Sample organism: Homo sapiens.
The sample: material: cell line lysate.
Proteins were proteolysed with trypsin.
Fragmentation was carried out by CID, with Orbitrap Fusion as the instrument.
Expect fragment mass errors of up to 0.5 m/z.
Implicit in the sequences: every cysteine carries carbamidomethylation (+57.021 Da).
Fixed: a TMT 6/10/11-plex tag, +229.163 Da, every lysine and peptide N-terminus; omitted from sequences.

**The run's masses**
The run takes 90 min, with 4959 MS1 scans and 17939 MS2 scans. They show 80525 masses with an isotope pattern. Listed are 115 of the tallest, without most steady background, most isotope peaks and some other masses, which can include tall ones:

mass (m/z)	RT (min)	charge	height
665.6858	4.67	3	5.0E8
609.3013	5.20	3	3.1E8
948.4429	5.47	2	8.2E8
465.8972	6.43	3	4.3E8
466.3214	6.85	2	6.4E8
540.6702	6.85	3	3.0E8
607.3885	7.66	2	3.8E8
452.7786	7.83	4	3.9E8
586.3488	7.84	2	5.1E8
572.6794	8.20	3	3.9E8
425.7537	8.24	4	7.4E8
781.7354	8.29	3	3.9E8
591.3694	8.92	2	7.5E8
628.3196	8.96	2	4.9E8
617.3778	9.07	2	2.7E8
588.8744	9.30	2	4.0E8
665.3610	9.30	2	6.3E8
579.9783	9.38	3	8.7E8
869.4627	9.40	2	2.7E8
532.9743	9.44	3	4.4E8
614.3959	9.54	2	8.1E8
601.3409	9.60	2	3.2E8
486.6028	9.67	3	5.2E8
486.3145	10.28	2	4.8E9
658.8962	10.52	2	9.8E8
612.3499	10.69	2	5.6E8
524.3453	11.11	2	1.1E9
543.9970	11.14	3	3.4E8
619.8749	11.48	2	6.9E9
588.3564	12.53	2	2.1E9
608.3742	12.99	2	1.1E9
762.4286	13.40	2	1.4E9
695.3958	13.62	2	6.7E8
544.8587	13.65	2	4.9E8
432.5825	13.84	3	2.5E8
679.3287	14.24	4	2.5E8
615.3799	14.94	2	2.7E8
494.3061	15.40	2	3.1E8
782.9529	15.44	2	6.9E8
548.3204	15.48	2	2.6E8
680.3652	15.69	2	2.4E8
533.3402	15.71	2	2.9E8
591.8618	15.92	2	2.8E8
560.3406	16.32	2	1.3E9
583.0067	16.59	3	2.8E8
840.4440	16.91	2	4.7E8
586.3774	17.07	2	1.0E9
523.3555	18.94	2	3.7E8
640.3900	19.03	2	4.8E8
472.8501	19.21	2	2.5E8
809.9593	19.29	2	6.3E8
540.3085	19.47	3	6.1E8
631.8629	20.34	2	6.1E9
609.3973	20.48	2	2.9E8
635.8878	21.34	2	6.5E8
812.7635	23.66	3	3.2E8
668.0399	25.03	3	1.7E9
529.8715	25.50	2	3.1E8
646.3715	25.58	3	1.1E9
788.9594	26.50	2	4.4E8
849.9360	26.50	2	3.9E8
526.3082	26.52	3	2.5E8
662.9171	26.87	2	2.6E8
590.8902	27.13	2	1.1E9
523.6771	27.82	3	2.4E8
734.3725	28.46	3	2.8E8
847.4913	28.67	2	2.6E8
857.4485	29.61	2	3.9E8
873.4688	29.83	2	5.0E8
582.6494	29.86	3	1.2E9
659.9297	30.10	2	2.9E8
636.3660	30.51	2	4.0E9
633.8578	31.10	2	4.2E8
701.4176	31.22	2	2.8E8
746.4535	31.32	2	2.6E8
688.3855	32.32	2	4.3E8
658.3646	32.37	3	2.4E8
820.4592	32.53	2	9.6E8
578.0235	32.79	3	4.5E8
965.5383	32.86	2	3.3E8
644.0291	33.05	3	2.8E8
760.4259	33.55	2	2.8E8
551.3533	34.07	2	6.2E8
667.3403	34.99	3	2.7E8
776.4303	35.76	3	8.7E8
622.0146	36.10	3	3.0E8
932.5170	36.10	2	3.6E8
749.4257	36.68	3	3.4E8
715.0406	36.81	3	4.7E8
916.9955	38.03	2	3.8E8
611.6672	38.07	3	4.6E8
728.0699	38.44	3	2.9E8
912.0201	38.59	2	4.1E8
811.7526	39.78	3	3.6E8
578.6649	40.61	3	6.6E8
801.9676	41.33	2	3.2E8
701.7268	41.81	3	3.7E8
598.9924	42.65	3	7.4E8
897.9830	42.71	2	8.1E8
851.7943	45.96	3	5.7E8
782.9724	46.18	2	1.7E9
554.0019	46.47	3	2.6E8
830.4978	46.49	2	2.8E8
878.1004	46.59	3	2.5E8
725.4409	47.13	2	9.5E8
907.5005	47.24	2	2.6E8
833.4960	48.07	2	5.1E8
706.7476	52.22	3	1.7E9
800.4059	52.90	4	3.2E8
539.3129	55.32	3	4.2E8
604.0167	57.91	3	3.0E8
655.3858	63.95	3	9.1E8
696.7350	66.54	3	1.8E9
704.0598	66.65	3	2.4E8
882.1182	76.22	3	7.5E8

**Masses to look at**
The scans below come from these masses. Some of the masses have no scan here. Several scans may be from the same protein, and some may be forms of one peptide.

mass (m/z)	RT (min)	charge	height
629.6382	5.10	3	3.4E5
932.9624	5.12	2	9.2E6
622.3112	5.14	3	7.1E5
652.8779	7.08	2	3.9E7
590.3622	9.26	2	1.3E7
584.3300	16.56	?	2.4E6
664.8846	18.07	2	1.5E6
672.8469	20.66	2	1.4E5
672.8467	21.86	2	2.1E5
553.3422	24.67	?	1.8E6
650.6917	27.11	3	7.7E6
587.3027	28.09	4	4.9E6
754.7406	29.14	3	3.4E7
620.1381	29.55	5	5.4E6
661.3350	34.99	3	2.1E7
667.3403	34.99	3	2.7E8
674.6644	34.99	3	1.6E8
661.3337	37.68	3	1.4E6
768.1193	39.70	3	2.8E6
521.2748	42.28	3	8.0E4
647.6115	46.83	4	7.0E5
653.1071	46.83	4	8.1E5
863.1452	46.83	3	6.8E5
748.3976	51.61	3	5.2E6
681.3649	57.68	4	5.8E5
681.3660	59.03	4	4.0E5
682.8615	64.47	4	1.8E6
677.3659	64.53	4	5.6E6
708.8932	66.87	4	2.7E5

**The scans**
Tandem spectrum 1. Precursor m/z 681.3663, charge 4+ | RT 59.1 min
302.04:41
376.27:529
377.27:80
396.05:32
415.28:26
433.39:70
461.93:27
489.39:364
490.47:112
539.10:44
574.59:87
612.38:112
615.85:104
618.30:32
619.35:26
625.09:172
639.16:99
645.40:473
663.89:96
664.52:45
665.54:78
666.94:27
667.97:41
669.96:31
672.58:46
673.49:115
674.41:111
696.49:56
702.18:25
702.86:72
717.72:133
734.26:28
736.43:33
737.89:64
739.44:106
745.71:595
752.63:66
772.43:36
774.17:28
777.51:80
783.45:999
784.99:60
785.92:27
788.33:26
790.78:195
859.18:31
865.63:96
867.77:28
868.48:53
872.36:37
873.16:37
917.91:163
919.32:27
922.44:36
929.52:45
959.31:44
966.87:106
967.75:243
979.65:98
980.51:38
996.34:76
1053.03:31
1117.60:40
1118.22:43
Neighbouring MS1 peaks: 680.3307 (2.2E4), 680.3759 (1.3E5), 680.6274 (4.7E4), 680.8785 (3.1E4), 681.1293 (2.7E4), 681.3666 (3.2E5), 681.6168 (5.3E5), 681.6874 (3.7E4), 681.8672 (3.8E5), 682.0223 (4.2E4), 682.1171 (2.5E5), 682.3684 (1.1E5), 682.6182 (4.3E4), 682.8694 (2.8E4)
Match: IMMFIGGPATQGPGM[+15.9949]VVGDELK (confidence 0.98)
Source protein: Protein transport protein Sec23A (SEC23A, Q15436)
Labelled peaks: 376.27 (y1), 377.27 (y1 M+1), 489.39 (y2), 490.47 (y2 M+1), 574.59 (b9²⁺), 625.09 (b10²⁺), 645.40 (y10²⁺), 717.72 (b12²⁺), 752.63 (b4), 790.78 (y5), 865.63 (b5), 917.91 (b16²⁺), 966.87 (b17²⁺), 979.65 (b7), 980.51 (b7 M+1)

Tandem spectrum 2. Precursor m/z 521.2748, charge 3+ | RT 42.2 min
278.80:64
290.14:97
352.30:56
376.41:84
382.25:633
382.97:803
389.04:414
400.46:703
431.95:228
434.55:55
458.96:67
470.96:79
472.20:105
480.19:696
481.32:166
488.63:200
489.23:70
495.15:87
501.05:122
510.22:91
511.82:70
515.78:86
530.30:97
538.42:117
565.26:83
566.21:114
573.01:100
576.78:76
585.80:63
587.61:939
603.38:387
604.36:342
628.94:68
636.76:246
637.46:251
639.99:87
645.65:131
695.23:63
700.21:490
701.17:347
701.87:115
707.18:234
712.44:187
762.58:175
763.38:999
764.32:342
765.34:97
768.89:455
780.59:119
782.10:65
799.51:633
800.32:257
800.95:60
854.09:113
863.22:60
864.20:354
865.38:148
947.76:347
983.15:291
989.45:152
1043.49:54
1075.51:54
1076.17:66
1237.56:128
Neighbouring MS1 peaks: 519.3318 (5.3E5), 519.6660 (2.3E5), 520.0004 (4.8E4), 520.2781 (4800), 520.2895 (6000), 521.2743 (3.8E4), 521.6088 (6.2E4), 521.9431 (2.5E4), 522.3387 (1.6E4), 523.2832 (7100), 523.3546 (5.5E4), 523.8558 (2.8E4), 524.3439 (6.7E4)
Match: LEDLVCDVVDR (confidence 0.99)
Source protein: Asparagine--tRNA ligase, cytoplasmic (NARS1, O43776)
Labelled peaks: 290.14 (y2), 382.25 (y6²⁺), 389.04 (y3), 400.46 (b5²⁺), 431.95 (y7²⁺), 472.20 (b2), 480.19 (b6²⁺), 488.63 (y8²⁺), 587.61 (b8²⁺), 603.38 (y5), 636.76 (b9²⁺), 700.21 (b4), 763.38 (y6), 764.32 (y6 M+1), 799.51 (b5), 800.32 (b5 M+1)

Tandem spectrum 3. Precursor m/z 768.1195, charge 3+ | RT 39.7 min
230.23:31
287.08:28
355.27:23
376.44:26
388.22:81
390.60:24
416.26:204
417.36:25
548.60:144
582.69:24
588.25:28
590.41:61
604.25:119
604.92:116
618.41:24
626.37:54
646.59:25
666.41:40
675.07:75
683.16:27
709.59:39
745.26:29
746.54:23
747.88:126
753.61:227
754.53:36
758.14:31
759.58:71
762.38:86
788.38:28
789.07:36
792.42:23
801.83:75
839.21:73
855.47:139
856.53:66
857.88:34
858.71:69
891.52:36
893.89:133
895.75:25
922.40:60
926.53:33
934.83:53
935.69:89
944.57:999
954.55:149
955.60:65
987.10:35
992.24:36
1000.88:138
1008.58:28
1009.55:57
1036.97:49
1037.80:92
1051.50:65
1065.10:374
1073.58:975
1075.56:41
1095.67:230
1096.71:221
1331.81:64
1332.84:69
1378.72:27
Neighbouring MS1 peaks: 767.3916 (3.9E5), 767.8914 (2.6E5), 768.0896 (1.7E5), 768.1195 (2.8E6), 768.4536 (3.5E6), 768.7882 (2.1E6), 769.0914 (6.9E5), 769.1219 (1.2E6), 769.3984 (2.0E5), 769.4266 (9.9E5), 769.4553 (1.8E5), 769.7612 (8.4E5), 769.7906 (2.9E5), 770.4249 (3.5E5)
Match: GEPLTAGVPRPPSLLATLQR (confidence 0.99)
Source protein: Disco-interacting protein 2 homolog A (DIP2A, Q14689)
Labelled peaks: 287.08 (b1), 388.22 (a2), 416.26 (y3 or b2), 548.60 (y10²⁺), 588.25 (y5), 604.25 (b10²⁺), 675.07 (y12²⁺), 762.38 (parent-H2O³⁺), 788.38 (y15²⁺), 792.42 (b14-H2O²⁺), 839.21 (y16²⁺), 855.47 (b7), 856.53 (b7 M+1), 893.89 (b16²⁺), 895.75 (y17²⁺), 926.53 (a8), 954.55 (b8), 955.60 (b8 M+1), 1000.88 (b18²⁺), 1008.58 (y19²⁺), 1051.50 (b9), 1065.10 (b19²⁺), 1095.67 (y10), 1331.81 (y12-NH3)

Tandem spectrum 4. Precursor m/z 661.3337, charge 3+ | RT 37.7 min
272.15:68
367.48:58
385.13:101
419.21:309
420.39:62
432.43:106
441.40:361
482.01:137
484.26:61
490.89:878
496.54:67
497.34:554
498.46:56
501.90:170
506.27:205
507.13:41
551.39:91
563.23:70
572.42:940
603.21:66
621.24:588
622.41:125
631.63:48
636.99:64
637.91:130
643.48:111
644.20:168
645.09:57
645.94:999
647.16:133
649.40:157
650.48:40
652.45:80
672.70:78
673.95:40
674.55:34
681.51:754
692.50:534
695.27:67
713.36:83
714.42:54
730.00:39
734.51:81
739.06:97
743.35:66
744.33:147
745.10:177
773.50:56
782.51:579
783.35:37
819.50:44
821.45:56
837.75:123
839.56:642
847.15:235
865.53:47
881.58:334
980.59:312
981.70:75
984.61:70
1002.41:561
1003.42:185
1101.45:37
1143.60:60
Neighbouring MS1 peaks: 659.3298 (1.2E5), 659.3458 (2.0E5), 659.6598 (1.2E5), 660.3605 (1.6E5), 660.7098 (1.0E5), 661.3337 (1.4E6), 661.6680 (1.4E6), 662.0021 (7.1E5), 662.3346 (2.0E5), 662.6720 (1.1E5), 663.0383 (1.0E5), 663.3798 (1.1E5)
Match: APVPTGEVYFADSFD[-18.0106]R (confidence 0.70); APVPTGEVYFADS[-18.0106]FDR (confidence 0.10); anything else (confidence 0.20)
Source protein: Calnexin (CANX, P27824)
Labelled peaks under the best match: 272.15 (y2), 419.21 (y3), 441.40 (b7²⁺), 482.01 (b8-H2O²⁺), 490.89 (b8²⁺), 497.34 (b3), 498.46 (b3 M+1), 501.90 (y8²⁺), 506.27 (y4), 507.13 (y4 M+1), 551.39 (y9²⁺), 572.42 (b9²⁺), 603.21 (y5-H2O), 621.24 (y5), 622.41 (y5 M+1), 636.99 (b10-H2O²⁺), 644.20 (y11²⁺), 645.94 (b10²⁺), 681.51 (b11²⁺), 692.50 (y6), 730.00 (b12-H2O²⁺), 734.51 (b6-H2O or y13-H2O²⁺), 739.06 (b12²⁺), 743.35 (y13²⁺), 773.50 (b13-H2O²⁺), 782.51 (b13²⁺), 821.45 (y7-H2O), 839.56 (y7), 847.15 (b14-H2O²⁺), 881.58 (b7), 980.59 (b8), 981.70 (b8 M+1), 1002.41 (y8), 1003.42 (y8 M+1), 1101.45 (y9), 1143.60 (b9)

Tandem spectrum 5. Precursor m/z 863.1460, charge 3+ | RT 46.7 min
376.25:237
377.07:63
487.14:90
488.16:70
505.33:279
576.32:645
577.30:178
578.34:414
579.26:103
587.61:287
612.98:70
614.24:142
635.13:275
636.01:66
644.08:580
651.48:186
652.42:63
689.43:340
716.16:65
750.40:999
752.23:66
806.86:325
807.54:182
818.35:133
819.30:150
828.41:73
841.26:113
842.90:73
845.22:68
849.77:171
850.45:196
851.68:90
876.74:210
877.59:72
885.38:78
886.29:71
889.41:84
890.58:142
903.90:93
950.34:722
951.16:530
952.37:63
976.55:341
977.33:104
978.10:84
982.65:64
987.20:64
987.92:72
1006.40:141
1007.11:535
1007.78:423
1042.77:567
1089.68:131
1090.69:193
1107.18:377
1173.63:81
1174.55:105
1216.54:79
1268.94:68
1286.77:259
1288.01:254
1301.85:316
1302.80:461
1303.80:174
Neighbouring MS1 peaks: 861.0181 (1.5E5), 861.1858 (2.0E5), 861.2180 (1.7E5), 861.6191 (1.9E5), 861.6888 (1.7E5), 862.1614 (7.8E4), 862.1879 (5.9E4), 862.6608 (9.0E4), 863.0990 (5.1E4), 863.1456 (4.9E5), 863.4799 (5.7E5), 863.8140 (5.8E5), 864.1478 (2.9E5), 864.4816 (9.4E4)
Match: RLDTEELSLPDISAEIAEK (confidence 0.99)
Source protein: Choline kinase alpha (CHKA, P35790)
Labelled peaks: 376.25 (y1), 377.07 (y1 M+1), 505.33 (y2), 576.32 (y3), 577.30 (y3 M+1), 587.61 (b8²⁺), 614.24 (b3), 644.08 (b9²⁺), 651.48 (y10²⁺), 689.43 (y4), 750.40 (b11²⁺), 806.86 (b12²⁺), 818.35 (y5), 850.45 (b13²⁺), 885.38 (b14²⁺), 889.41 (y6), 950.34 (b15²⁺), 976.55 (y7), 1006.40 (b16²⁺), 1089.68 (y8), 1173.63 (b8), 1286.77 (b9), 1301.85 (y10)

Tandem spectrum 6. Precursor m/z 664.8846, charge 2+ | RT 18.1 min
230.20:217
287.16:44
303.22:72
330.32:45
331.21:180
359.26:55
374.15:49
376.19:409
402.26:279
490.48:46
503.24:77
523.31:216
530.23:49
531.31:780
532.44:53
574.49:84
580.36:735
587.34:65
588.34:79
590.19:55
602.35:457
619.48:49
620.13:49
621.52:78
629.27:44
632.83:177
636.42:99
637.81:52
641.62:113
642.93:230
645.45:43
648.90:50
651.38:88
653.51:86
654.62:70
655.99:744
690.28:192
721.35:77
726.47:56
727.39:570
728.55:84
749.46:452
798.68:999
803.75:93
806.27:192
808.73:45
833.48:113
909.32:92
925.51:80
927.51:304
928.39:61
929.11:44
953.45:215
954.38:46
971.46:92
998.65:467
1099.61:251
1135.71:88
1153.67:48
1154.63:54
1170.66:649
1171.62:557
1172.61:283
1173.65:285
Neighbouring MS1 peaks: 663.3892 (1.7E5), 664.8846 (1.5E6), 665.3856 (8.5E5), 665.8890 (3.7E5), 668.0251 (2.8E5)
Match: TAEAFGFK (confidence 0.99)
Source protein: Fascin (FSCN1, Q16658)
Labelled peaks: 303.22 (a1), 331.21 (b1), 359.26 (y1-NH3), 374.15 (a2), 376.19 (y1), 402.26 (b2), 503.24 (a3), 523.31 (y2), 531.31 (b3), 532.44 (b3 M+1), 580.36 (y3), 602.35 (b4), 655.99 (parent-H2O²⁺), 721.35 (a5), 727.39 (y4), 728.55 (y4 M+1), 749.46 (b5), 798.68 (y5), 806.27 (b6), 925.51 (a7), 927.51 (y6), 928.39 (y6 M+1), 953.45 (b7), 954.38 (b7 M+1), 998.65 (y7)

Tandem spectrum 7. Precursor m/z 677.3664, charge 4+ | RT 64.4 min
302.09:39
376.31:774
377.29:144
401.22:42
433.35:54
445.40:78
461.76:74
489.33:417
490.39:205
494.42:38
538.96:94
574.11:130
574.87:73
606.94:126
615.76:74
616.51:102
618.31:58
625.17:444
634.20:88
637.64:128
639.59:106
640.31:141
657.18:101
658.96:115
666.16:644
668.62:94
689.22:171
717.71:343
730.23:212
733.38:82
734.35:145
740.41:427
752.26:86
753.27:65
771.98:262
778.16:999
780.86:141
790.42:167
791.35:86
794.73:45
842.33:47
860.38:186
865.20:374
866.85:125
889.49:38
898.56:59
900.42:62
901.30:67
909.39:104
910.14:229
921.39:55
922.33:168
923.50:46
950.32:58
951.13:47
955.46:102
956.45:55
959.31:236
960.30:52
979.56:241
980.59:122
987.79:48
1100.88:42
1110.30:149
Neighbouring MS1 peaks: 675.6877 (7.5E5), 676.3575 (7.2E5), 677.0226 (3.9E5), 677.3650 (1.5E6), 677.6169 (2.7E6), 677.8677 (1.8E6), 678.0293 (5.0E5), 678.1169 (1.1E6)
Compared with scan 1, this peptide measures about 16.00 Da lighter. Recurring here: scan 1's b4, b7, b12²⁺, y1, y2 and y5. Shifted by that mass, divided by the ion's charge: that scan's b17²⁺ to 959.31.
Match: IMMFIGGPATQGPGMVVGDELK (confidence 0.99)
Source protein: Protein transport protein Sec23A (SEC23A, Q15436)
Labelled peaks: 376.31 (y1), 377.29 (y1 M+1), 445.40 (y6²⁺), 489.33 (y2), 618.31 (y3), 666.16 (y11²⁺), 689.22 (b11²⁺), 717.71 (b12²⁺), 730.23 (y12²⁺), 733.38 (y4), 734.35 (b4-H2O), 752.26 (b4), 780.86 (y13²⁺), 790.42 (y5), 791.35 (y5 M+1), 860.38 (b15²⁺), 889.49 (y6), 900.42 (b16-H2O²⁺), 909.39 (b16²⁺), 921.39 (y17²⁺), 922.33 (b6), 923.50 (b6 M+1), 959.31 (b17²⁺), 979.56 (b7), 980.59 (b7 M+1)

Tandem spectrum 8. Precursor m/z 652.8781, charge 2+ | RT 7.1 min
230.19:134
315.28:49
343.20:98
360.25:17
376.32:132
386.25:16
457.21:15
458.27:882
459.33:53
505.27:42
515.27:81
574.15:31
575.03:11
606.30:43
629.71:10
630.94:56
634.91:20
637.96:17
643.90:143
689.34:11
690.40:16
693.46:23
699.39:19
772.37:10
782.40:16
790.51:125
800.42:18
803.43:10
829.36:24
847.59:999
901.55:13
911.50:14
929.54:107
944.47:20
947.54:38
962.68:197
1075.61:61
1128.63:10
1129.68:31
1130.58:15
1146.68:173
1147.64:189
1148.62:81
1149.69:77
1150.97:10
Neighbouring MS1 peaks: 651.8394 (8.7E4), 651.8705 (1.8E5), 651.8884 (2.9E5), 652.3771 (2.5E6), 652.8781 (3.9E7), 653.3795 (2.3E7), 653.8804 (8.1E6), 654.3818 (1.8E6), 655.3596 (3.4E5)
Match: LDGPSTEK (confidence 0.99)
Source protein: Transcription elongation factor A protein 1 (TCEA1, P23193)
Labelled peaks: 315.28 (a1), 343.20 (b1), 376.32 (y1), 458.27 (b2), 459.33 (b2 M+1), 505.27 (y2), 515.27 (b3), 606.30 (y3), 643.90 (parent-H2O²⁺), 693.46 (y4), 790.51 (y5), 829.36 (y6-H2O), 847.59 (y6), 929.54 (b7), 944.47 (y7-H2O), 962.68 (y7)

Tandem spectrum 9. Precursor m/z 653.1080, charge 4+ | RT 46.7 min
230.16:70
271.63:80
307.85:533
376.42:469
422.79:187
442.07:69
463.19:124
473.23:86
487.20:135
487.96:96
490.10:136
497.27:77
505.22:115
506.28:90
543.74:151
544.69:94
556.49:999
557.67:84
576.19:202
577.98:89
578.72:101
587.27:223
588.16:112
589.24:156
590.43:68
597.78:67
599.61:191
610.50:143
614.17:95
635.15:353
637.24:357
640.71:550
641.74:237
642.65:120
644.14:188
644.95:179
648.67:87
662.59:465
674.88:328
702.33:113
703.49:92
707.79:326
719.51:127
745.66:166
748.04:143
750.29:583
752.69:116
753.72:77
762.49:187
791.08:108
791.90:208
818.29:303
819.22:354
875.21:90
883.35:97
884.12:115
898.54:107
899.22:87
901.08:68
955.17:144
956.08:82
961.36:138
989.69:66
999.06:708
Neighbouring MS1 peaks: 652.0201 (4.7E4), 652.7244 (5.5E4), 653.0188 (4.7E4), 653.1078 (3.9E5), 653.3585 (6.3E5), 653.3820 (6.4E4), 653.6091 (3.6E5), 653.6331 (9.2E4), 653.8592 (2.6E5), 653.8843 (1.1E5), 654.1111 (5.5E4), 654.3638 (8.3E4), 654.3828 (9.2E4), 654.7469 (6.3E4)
Match: unknown

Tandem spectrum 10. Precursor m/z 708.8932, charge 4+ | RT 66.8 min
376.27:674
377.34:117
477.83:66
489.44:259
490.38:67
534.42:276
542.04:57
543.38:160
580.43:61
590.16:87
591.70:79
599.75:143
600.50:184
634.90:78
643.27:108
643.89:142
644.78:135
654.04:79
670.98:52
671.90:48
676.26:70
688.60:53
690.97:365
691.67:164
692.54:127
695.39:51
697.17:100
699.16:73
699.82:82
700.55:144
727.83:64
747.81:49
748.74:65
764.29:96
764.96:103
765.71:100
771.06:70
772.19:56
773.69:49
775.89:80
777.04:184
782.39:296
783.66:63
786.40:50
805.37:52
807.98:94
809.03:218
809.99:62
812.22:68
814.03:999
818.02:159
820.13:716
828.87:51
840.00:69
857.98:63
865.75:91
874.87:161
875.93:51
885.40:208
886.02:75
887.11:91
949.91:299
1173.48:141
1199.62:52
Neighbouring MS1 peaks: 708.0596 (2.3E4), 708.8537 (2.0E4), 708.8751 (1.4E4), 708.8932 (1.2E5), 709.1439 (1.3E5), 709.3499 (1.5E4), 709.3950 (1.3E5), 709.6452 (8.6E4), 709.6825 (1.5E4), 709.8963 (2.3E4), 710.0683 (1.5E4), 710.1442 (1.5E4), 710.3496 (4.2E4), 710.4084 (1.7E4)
Match: EDQLGLSLLSLEQLESEETLK (confidence 0.90)
Source protein: General transcription and DNA repair factor IIH helicase subunit XPD (ERCC2, P18074)
Labelled peaks: 376.27 (y1), 377.34 (y1 M+1), 489.44 (y2), 490.38 (y2 M+1), 590.16 (y3), 643.27 (b10²⁺), 690.97 (b11-H2O²⁺), 699.82 (b11²⁺), 764.29 (b12²⁺), 809.03 (y12-H2O²⁺), 818.02 (y12²⁺), 874.87 (y13²⁺), 885.40 (b6), 949.91 (b15²⁺)

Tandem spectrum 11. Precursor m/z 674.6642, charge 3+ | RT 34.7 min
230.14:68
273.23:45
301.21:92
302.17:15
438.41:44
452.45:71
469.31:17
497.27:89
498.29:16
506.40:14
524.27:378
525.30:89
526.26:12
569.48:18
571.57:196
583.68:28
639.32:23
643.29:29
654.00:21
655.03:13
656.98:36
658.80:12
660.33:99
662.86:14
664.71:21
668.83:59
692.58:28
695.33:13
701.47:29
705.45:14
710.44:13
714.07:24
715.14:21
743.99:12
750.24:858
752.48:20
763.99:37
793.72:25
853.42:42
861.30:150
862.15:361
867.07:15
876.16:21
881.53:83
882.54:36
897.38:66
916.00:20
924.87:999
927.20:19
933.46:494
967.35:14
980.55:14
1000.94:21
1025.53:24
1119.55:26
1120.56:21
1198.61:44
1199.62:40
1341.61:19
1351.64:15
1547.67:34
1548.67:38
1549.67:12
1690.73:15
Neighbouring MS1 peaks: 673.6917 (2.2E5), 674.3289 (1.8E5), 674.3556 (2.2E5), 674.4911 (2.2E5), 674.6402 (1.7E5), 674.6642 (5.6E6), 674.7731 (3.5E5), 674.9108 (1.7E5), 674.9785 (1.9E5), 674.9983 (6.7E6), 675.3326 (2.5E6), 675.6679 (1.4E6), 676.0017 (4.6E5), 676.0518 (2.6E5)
Match: unknown

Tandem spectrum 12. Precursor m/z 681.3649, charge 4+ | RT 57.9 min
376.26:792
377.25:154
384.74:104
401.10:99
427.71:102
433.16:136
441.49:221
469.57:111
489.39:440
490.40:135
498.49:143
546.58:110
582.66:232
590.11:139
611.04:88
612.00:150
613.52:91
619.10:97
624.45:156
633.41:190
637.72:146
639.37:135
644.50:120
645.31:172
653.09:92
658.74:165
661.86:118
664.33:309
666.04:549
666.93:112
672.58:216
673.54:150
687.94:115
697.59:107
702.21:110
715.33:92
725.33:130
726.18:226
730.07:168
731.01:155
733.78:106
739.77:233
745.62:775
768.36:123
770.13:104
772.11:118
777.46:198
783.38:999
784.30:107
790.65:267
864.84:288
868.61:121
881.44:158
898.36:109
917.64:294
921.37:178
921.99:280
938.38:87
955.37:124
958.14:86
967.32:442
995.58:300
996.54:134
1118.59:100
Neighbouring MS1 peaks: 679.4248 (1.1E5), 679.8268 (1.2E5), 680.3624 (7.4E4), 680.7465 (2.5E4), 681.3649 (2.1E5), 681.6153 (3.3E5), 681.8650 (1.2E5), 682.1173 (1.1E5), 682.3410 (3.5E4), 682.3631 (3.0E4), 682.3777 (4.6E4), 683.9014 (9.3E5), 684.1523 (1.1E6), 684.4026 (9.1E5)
Same precursor as scan 1. A modification may sit on another residue here, which would move the fragments between the two sites. The peaks in common include that scan's b16²⁺, b17²⁺, y1 and y2.
Match: IM[+15.9949]MFIGGPATQGPGMVVGDELK (confidence 0.75); IMM[+15.9949]FIGGPATQGPGMVVGDELK (confidence 0.25)
Source protein: Protein transport protein Sec23A (SEC23A, Q15436)
Labelled peaks under the best match: 376.26 (y1), 377.25 (y1 M+1), 489.39 (y2), 666.04 (y11²⁺), 725.33 (b12²⁺), 730.07 (y12²⁺), 768.36 (b4), 881.44 (b5), 917.64 (b16²⁺), 967.32 (b17²⁺), 995.58 (b7 or b18²⁺)

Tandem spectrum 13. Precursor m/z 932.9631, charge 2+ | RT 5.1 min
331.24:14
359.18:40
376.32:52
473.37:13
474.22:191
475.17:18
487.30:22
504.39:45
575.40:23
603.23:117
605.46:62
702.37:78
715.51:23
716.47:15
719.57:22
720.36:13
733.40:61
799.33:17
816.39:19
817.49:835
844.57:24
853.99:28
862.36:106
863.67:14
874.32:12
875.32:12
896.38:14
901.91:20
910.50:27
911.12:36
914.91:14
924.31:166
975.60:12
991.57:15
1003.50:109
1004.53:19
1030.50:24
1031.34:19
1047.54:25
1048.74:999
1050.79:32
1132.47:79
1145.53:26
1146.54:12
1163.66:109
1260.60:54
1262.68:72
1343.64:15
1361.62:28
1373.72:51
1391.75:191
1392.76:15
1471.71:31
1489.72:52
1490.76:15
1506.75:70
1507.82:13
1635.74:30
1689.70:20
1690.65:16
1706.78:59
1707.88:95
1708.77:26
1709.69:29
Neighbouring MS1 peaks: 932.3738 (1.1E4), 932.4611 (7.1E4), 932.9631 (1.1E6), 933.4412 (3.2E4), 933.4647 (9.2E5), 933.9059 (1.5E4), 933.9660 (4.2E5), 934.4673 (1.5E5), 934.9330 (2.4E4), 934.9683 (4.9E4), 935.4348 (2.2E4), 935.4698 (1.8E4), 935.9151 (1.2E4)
Match: EDEVDGEEQTQK (confidence 0.99)
Source protein: Craniofacial development protein 1 (CFDP1, Q9UEE9)
Labelled peaks: 331.24 (a1), 359.18 (b1), 376.32 (y1), 474.22 (b2), 475.17 (b2 M+1), 504.39 (y2), 575.40 (a3), 603.23 (b3), 605.46 (y3), 702.37 (b4), 715.51 (y4-H2O), 733.40 (y4), 817.49 (b5), 844.57 (y5-H2O), 862.36 (y5), 924.31 (parent-H2O²⁺), 1003.50 (b7), 1004.53 (b7 M+1), 1030.50 (y7-H2O), 1031.34 (y7-H2O M+1), 1048.74 (y7), 1132.47 (b8), 1145.53 (y8-H2O), 1163.66 (y8), 1260.60 (b9), 1262.68 (y9), 1343.64 (b10-H2O), 1361.62 (b10), 1373.72 (y10-H2O), 1391.75 (y10), 1392.76 (y10 M+1), 1471.71 (b11-H2O), 1506.75 (y11), 1507.82 (y11 M+1)

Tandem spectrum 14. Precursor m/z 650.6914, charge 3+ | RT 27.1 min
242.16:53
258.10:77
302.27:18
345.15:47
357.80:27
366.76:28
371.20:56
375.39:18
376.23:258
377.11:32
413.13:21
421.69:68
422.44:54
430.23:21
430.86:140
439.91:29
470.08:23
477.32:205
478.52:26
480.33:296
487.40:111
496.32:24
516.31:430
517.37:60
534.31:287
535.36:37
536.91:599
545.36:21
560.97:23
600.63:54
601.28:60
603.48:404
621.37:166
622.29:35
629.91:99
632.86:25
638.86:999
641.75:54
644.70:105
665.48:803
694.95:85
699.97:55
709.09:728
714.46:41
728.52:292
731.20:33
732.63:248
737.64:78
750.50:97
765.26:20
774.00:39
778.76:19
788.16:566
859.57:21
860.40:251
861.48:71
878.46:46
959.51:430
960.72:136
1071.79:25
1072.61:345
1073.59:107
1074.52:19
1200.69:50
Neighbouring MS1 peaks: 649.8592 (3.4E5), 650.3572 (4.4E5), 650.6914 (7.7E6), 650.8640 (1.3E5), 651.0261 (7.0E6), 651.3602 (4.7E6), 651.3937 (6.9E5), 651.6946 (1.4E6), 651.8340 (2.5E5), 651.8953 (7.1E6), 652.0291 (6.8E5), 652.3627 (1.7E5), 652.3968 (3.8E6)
Match: VSEWEVIQESGTK (confidence 0.99)
Source protein: Ubiquitin carboxyl-terminal hydrolase 13 (USP13, Q92995)
Labelled peaks: 376.23 (y1), 377.11 (y1 M+1), 430.86 (y6-H2O²⁺ or b5²⁺), 439.91 (y6²⁺), 477.32 (y2), 478.52 (y2 M+1), 480.33 (b6²⁺), 487.40 (y7-H2O²⁺), 496.32 (y7²⁺), 516.31 (y3-H2O), 534.31 (y3), 535.36 (y3 M+1), 536.91 (b7²⁺), 545.36 (b3), 621.37 (y4), 622.29 (y4 M+1), 644.70 (parent-H2O³⁺), 665.48 (b9²⁺), 699.97 (b10-H2O²⁺), 709.09 (b10²⁺), 728.52 (b11-H2O²⁺), 750.50 (y5), 788.16 (b12²⁺), 860.40 (b5), 878.46 (y6), 959.51 (b6), 1072.61 (b7), 1073.59 (b7 M+1), 1200.69 (b8)

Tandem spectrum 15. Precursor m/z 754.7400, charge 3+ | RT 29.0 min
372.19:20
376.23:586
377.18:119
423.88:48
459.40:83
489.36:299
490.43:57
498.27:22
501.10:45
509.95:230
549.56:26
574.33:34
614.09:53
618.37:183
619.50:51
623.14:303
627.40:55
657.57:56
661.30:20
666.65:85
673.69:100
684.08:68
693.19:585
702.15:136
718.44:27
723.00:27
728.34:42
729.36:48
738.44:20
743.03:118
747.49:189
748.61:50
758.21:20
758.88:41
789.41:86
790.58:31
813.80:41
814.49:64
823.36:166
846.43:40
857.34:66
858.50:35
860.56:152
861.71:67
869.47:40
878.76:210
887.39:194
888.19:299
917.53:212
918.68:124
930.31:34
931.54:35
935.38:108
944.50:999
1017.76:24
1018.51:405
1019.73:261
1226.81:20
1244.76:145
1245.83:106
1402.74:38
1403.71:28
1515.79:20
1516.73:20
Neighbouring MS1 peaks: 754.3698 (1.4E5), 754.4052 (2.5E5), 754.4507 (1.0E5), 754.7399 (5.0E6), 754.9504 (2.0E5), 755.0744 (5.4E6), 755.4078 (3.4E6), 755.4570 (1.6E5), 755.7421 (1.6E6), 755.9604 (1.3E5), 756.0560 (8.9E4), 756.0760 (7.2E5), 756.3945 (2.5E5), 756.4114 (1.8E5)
Match: LCASGAGATPDTAIEEIK (confidence 0.99)
Source protein: Cytosolic Fe-S cluster assembly factor NUBP1 (NUBP1, P53384)
Labelled peaks: 376.23 (y1), 377.18 (y1 M+1), 459.40 (b8²⁺), 489.36 (y2), 490.43 (y2 M+1), 509.95 (b9²⁺), 574.33 (b3), 618.37 (y3), 619.50 (y3 M+1), 623.14 (y9²⁺), 661.30 (b4), 666.65 (b12²⁺), 673.69 (y10²⁺), 693.19 (b13-H2O²⁺), 702.15 (b13²⁺), 718.44 (b5), 747.49 (y4), 748.61 (y4 M+1), 789.41 (b6), 790.58 (b6 M+1), 823.36 (b15²⁺), 846.43 (b7), 860.56 (y5), 861.71 (y5 M+1), 887.39 (b16²⁺), 917.53 (b8), 918.68 (b8 M+1), 931.54 (y6), 1018.51 (b9), 1244.76 (y9), 1245.83 (y9 M+1), 1402.74 (b13), 1403.71 (b13 M+1), 1515.79 (b14), 1516.73 (b14 M+1)

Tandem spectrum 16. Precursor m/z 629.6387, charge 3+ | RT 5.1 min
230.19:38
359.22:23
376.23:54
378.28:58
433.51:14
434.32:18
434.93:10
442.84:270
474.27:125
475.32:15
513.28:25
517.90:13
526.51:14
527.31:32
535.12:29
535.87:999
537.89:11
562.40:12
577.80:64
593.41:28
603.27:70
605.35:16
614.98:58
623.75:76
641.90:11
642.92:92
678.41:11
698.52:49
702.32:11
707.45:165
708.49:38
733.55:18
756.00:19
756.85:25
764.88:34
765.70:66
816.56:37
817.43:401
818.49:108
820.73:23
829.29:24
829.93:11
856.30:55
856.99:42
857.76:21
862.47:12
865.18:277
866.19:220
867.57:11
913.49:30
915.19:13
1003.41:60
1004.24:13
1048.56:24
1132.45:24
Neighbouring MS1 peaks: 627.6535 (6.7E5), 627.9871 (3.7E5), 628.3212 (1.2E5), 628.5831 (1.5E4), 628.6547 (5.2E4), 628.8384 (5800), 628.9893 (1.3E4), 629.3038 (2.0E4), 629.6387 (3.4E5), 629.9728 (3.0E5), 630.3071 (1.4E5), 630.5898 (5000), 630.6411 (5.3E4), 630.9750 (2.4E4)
Compared with scan 13, the neutral mass is about 21.98 Da heavier. Recurring here: that scan's b2, b3, b4, b5, b7 and y1.
Match: EDEVDGEEQTQK and a sodium ion in place of a proton (+21.982 Da), position not fixed by the fragments (confidence 0.90)
Source protein: Craniofacial development protein 1 (CFDP1, Q9UEE9)
Labelled peaks: 376.23 (y1), 442.84 (y5²⁺), 474.27 (b2), 475.32 (b2 M+1), 535.87 (y7²⁺), 577.80 (b8²⁺), 593.41 (y8²⁺), 603.27 (b3), 642.92 (y9²⁺), 702.32 (b4), 707.45 (y10²⁺), 764.88 (y11²⁺), 817.43 (b5), 818.49 (b5 M+1), 856.30 (b6-H2O), 1003.41 (b7), 1004.24 (b7 M+1)

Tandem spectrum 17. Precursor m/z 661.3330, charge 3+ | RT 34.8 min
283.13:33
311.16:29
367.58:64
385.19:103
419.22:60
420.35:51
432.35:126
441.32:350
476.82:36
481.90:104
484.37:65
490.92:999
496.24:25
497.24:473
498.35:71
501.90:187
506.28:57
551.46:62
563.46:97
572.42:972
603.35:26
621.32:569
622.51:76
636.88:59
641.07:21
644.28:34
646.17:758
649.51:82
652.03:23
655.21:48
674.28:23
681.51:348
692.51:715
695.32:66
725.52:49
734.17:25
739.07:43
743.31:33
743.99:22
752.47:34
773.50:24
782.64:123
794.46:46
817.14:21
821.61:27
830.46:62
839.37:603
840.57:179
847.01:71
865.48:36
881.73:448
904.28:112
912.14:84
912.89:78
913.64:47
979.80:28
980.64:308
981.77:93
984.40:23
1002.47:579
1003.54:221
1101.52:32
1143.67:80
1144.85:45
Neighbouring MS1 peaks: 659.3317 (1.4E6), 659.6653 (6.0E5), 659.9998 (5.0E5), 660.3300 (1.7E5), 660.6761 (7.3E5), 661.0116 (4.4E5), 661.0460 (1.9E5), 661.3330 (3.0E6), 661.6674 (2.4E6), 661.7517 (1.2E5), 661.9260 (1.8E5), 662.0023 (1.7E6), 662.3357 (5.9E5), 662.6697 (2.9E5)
Match: APVPTGEVYFADSFD[-18.0106]R (confidence 0.50); APVPTGEVYFADS[-18.0106]FDR (confidence 0.35); anything else (confidence 0.15)
Source protein: Calnexin (CANX, P27824), if the peptide is right
Labelled peaks under the best match: 311.16 (y5²⁺), 419.22 (y3), 441.32 (b7²⁺), 481.90 (b8-H2O²⁺), 490.92 (b8²⁺), 497.24 (b3), 498.35 (b3 M+1), 501.90 (y8²⁺), 506.28 (y4), 551.46 (y9²⁺), 563.46 (b9-H2O²⁺), 572.42 (b9²⁺), 603.35 (y5-H2O), 621.32 (y5), 622.51 (y5 M+1), 644.28 (y11²⁺), 646.17 (b10²⁺), 681.51 (b11²⁺), 692.51 (y6), 739.07 (b12²⁺), 743.31 (y13²⁺), 752.47 (b6), 782.64 (b13²⁺), 839.37 (y7), 847.01 (b14-H2O²⁺), 904.28 (b15²⁺), 980.64 (b8), 981.77 (b8 M+1), 1002.47 (y8), 1003.54 (y8 M+1), 1101.52 (y9), 1143.67 (b9), 1144.85 (b9 M+1)

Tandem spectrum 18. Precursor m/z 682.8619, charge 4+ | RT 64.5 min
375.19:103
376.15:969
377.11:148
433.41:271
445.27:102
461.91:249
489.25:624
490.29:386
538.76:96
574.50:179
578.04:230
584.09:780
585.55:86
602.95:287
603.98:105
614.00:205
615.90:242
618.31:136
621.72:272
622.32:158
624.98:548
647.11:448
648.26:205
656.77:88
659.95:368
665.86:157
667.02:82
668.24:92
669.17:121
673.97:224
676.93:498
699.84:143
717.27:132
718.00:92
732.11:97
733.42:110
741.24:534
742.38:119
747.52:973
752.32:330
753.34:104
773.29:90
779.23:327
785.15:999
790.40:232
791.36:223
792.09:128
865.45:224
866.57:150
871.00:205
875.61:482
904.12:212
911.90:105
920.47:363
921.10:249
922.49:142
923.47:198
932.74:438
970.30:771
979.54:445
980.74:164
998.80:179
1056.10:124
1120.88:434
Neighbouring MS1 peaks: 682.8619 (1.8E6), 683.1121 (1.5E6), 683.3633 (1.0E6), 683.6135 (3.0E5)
Match: no confident match

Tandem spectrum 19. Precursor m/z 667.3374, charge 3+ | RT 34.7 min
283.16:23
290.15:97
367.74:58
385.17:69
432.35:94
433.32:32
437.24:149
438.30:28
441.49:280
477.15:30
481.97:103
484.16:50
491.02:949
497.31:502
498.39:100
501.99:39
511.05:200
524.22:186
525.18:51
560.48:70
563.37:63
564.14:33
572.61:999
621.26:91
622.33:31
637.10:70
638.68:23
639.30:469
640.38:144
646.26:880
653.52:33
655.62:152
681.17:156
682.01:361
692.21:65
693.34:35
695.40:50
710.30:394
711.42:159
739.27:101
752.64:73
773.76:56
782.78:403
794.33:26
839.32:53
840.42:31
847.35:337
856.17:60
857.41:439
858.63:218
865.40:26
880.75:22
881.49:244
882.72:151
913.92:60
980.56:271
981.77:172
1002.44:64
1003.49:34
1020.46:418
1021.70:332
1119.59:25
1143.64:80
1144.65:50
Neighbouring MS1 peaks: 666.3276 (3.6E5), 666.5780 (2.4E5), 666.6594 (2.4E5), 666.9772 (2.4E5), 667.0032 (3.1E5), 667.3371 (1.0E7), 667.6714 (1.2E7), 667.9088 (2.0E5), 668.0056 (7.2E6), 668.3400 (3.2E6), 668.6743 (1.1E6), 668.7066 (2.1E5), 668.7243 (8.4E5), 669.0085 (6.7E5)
Match: APVPTGEVYFADSFDR (confidence 0.99)
Source protein: Calnexin (CANX, P27824)
Labelled peaks: 290.15 (y2), 437.24 (y3), 438.30 (y3 M+1), 441.49 (b7²⁺), 481.97 (b8-H2O²⁺), 491.02 (b8²⁺), 497.31 (b3), 498.39 (b3 M+1), 511.05 (y8²⁺), 524.22 (y4), 525.18 (y4 M+1), 560.48 (y9²⁺), 563.37 (b9-H2O²⁺), 572.61 (b9²⁺), 621.26 (y5-H2O), 639.30 (y5), 640.38 (y5 M+1), 646.26 (b10²⁺), 653.52 (y11²⁺), 692.21 (y6-H2O), 695.40 (b5), 710.30 (y6), 711.42 (y6 M+1), 739.27 (b12²⁺), 782.78 (b13²⁺), 839.32 (y7-H2O), 856.17 (b14²⁺), 857.41 (y7), 881.49 (b7), 980.56 (b8), 1002.44 (y8-H2O), 1003.49 (y8-H2O M+1), 1020.46 (y8), 1119.59 (y9), 1143.64 (b9), 1144.65 (b9 M+1)

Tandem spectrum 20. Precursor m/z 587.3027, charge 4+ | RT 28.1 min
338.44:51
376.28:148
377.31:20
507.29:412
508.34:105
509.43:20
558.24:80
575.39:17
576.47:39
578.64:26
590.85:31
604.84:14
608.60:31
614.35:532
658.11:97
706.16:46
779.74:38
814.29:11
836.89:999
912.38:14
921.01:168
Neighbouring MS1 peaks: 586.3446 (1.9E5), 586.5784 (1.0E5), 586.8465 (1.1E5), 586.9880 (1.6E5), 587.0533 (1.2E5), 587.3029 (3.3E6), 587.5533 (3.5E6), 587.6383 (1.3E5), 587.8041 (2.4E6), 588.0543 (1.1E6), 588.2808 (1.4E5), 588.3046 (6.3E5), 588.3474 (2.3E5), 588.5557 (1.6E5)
Match: EMETLEDHPVFNPAMK (confidence 0.99)
Source protein: ATP-dependent RNA helicase DHX29 (DHX29, Q7Z478)
Labelled peaks: 338.44 (y4²⁺), 376.28 (y1), 377.31 (y1 M+1), 507.29 (y2), 508.34 (y2 M+1), 706.16 (b10²⁺), 779.74 (b11²⁺), 836.89 (b12²⁺)

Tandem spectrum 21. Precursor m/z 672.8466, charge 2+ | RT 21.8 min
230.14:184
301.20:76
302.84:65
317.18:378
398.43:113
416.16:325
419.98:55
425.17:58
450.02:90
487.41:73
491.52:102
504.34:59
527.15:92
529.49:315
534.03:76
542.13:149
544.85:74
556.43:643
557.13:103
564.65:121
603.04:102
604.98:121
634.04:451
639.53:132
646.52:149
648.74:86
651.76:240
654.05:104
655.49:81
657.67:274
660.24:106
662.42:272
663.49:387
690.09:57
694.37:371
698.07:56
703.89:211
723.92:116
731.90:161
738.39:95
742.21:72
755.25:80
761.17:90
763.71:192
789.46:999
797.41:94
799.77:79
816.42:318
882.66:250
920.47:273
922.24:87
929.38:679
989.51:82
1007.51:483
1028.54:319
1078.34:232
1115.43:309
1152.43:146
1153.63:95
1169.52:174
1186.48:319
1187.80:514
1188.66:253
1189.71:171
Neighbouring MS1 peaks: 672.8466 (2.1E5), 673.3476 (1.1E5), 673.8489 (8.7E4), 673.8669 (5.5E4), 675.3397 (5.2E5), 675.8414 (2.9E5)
Match: SVLMEMSYR (confidence 0.99)
Source protein: E3 ubiquitin-protein ligase RFWD3 (RFWD3, Q6PCD5)
Labelled peaks: 317.18 (b1), 416.16 (b2), 425.17 (y3), 529.49 (b3), 556.43 (y4), 663.49 (parent-H2O²⁺), 789.46 (b5), 816.42 (y6), 920.47 (b6), 929.38 (y7), 989.51 (b7-H2O), 1007.51 (b7), 1028.54 (y8)

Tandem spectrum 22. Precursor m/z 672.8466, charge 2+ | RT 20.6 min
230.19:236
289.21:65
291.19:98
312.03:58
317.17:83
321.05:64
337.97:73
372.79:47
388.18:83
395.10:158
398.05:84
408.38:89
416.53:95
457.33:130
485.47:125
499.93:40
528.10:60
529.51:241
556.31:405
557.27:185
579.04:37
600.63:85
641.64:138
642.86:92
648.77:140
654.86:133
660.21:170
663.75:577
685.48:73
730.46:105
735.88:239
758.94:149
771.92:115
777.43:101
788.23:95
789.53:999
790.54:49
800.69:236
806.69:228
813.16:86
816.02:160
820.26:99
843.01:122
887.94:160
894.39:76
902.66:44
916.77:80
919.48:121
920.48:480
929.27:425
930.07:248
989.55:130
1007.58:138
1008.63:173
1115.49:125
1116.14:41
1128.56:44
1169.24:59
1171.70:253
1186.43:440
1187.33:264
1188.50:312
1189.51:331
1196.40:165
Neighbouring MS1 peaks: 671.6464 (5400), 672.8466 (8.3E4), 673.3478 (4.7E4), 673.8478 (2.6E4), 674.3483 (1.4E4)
Same precursor as scan 21. The peaks in common include that scan's b1, b3, b5, b6, b7, y4 and y7.
Match: SVLMEMSYR (confidence 0.99)
Source protein: E3 ubiquitin-protein ligase RFWD3 (RFWD3, Q6PCD5)
Labelled peaks: 289.21 (a1), 317.17 (b1), 321.05 (y2-NH3), 337.97 (y2), 388.18 (a2), 529.51 (b3), 556.31 (y4), 557.27 (y4 M+1), 660.21 (b4), 663.75 (parent-H2O²⁺), 685.48 (y5), 789.53 (b5), 790.54 (b5 M+1), 902.66 (b6-H2O), 920.48 (b6), 929.27 (y7), 930.07 (y7 M+1), 989.55 (b7-H2O), 1007.58 (b7)

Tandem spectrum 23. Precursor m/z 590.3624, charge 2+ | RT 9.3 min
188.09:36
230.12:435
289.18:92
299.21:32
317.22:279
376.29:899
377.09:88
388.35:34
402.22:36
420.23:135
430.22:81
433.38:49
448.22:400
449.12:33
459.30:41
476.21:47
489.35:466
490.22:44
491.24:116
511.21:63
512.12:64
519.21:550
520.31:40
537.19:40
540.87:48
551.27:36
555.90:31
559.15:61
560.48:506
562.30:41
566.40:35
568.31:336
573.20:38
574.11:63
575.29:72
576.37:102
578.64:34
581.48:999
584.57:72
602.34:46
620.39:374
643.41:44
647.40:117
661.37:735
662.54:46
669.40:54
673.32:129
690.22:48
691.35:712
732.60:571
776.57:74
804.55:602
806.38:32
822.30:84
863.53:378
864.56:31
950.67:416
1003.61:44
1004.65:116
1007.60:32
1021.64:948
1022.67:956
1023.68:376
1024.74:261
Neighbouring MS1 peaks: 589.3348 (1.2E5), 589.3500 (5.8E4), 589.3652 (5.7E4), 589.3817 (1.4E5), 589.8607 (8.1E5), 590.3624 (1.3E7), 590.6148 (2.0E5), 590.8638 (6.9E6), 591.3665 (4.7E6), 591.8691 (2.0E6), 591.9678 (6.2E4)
Match: SMATAIK (confidence 0.99)
Source protein: Prominin-1 (PROM1, O43490)
Labelled peaks: 289.18 (a1), 317.22 (b1), 376.29 (y1), 377.09 (y1 M+1), 420.23 (a2), 430.22 (b2-H2O), 448.22 (b2), 449.12 (b2 M+1), 489.35 (y2), 490.22 (y2 M+1), 491.24 (a3), 519.21 (b3), 520.31 (b3 M+1), 560.48 (y3), 581.48 (parent-H2O²⁺), 602.34 (b4-H2O), 620.39 (b4), 643.41 (y4-H2O), 661.37 (y4), 662.54 (y4 M+1), 673.32 (b5-H2O), 691.35 (b5), 732.60 (y5), 804.55 (b6), 863.53 (y6), 864.56 (y6 M+1)

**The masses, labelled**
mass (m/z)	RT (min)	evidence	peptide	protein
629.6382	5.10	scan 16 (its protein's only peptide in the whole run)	EDEVDGEEQTQK with a sodium ion in place of a proton (+21.982 Da) (unlocalised)	CFDP1 (rests on one peptide)
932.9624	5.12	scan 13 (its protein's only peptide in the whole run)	EDEVDGEEQTQK	CFDP1 (rests on one peptide)
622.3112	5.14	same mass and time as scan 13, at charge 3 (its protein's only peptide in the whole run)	EDEVDGEEQTQK	CFDP1 (rests on one peptide)
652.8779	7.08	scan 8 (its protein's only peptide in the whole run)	LDGPSTEK	TCEA1 (rests on one peptide)
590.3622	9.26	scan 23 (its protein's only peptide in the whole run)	SMATAIK	PROM1 (rests on one peptide)
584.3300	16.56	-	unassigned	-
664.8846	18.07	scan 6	TAEAFGFK	FSCN1
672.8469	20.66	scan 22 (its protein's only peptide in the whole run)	SVLMEMSYR	RFWD3 (rests on one peptide)
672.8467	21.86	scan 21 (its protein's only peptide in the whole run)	SVLMEMSYR	RFWD3 (rests on one peptide)
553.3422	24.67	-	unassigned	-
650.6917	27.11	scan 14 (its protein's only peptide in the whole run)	VSEWEVIQESGTK	USP13 (rests on one peptide)
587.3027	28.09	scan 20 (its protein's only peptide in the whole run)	EMETLEDHPVFNPAMK	DHX29 (rests on one peptide)
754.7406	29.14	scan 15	LCASGAGATPDTAIEEIK	NUBP1
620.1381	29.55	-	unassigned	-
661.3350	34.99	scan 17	APVPTGEVYFADSFD[-18.0106]R (only a guess)	CANX, if the peptide is right
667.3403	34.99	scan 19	APVPTGEVYFADSFDR	CANX
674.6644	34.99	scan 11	unassigned	-
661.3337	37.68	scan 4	APVPTGEVYFADSFD[-18.0106]R (site uncertain)	CANX
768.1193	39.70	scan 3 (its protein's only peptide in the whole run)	GEPLTAGVPRPPSLLATLQR	DIP2A (rests on one peptide)
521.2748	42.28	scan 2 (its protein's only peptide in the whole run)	LEDLVCDVVDR	NARS1 (rests on one peptide)
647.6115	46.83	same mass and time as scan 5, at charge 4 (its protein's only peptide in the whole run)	RLDTEELSLPDISAEIAEK	CHKA (rests on one peptide)
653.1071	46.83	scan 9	unassigned	-
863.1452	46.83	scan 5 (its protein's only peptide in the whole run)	RLDTEELSLPDISAEIAEK	CHKA (rests on one peptide)
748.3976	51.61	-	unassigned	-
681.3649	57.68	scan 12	IM[+15.9949]MFIGGPATQGPGMVVGDELK (site uncertain)	SEC23A
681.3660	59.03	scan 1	IMMFIGGPATQGPGM[+15.9949]VVGDELK	SEC23A
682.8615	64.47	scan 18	unassigned	-
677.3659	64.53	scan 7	IMMFIGGPATQGPGMVVGDELK	SEC23A
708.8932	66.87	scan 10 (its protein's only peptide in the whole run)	EDQLGLSLLSLEQLESEETLK	ERCC2 (rests on one peptide)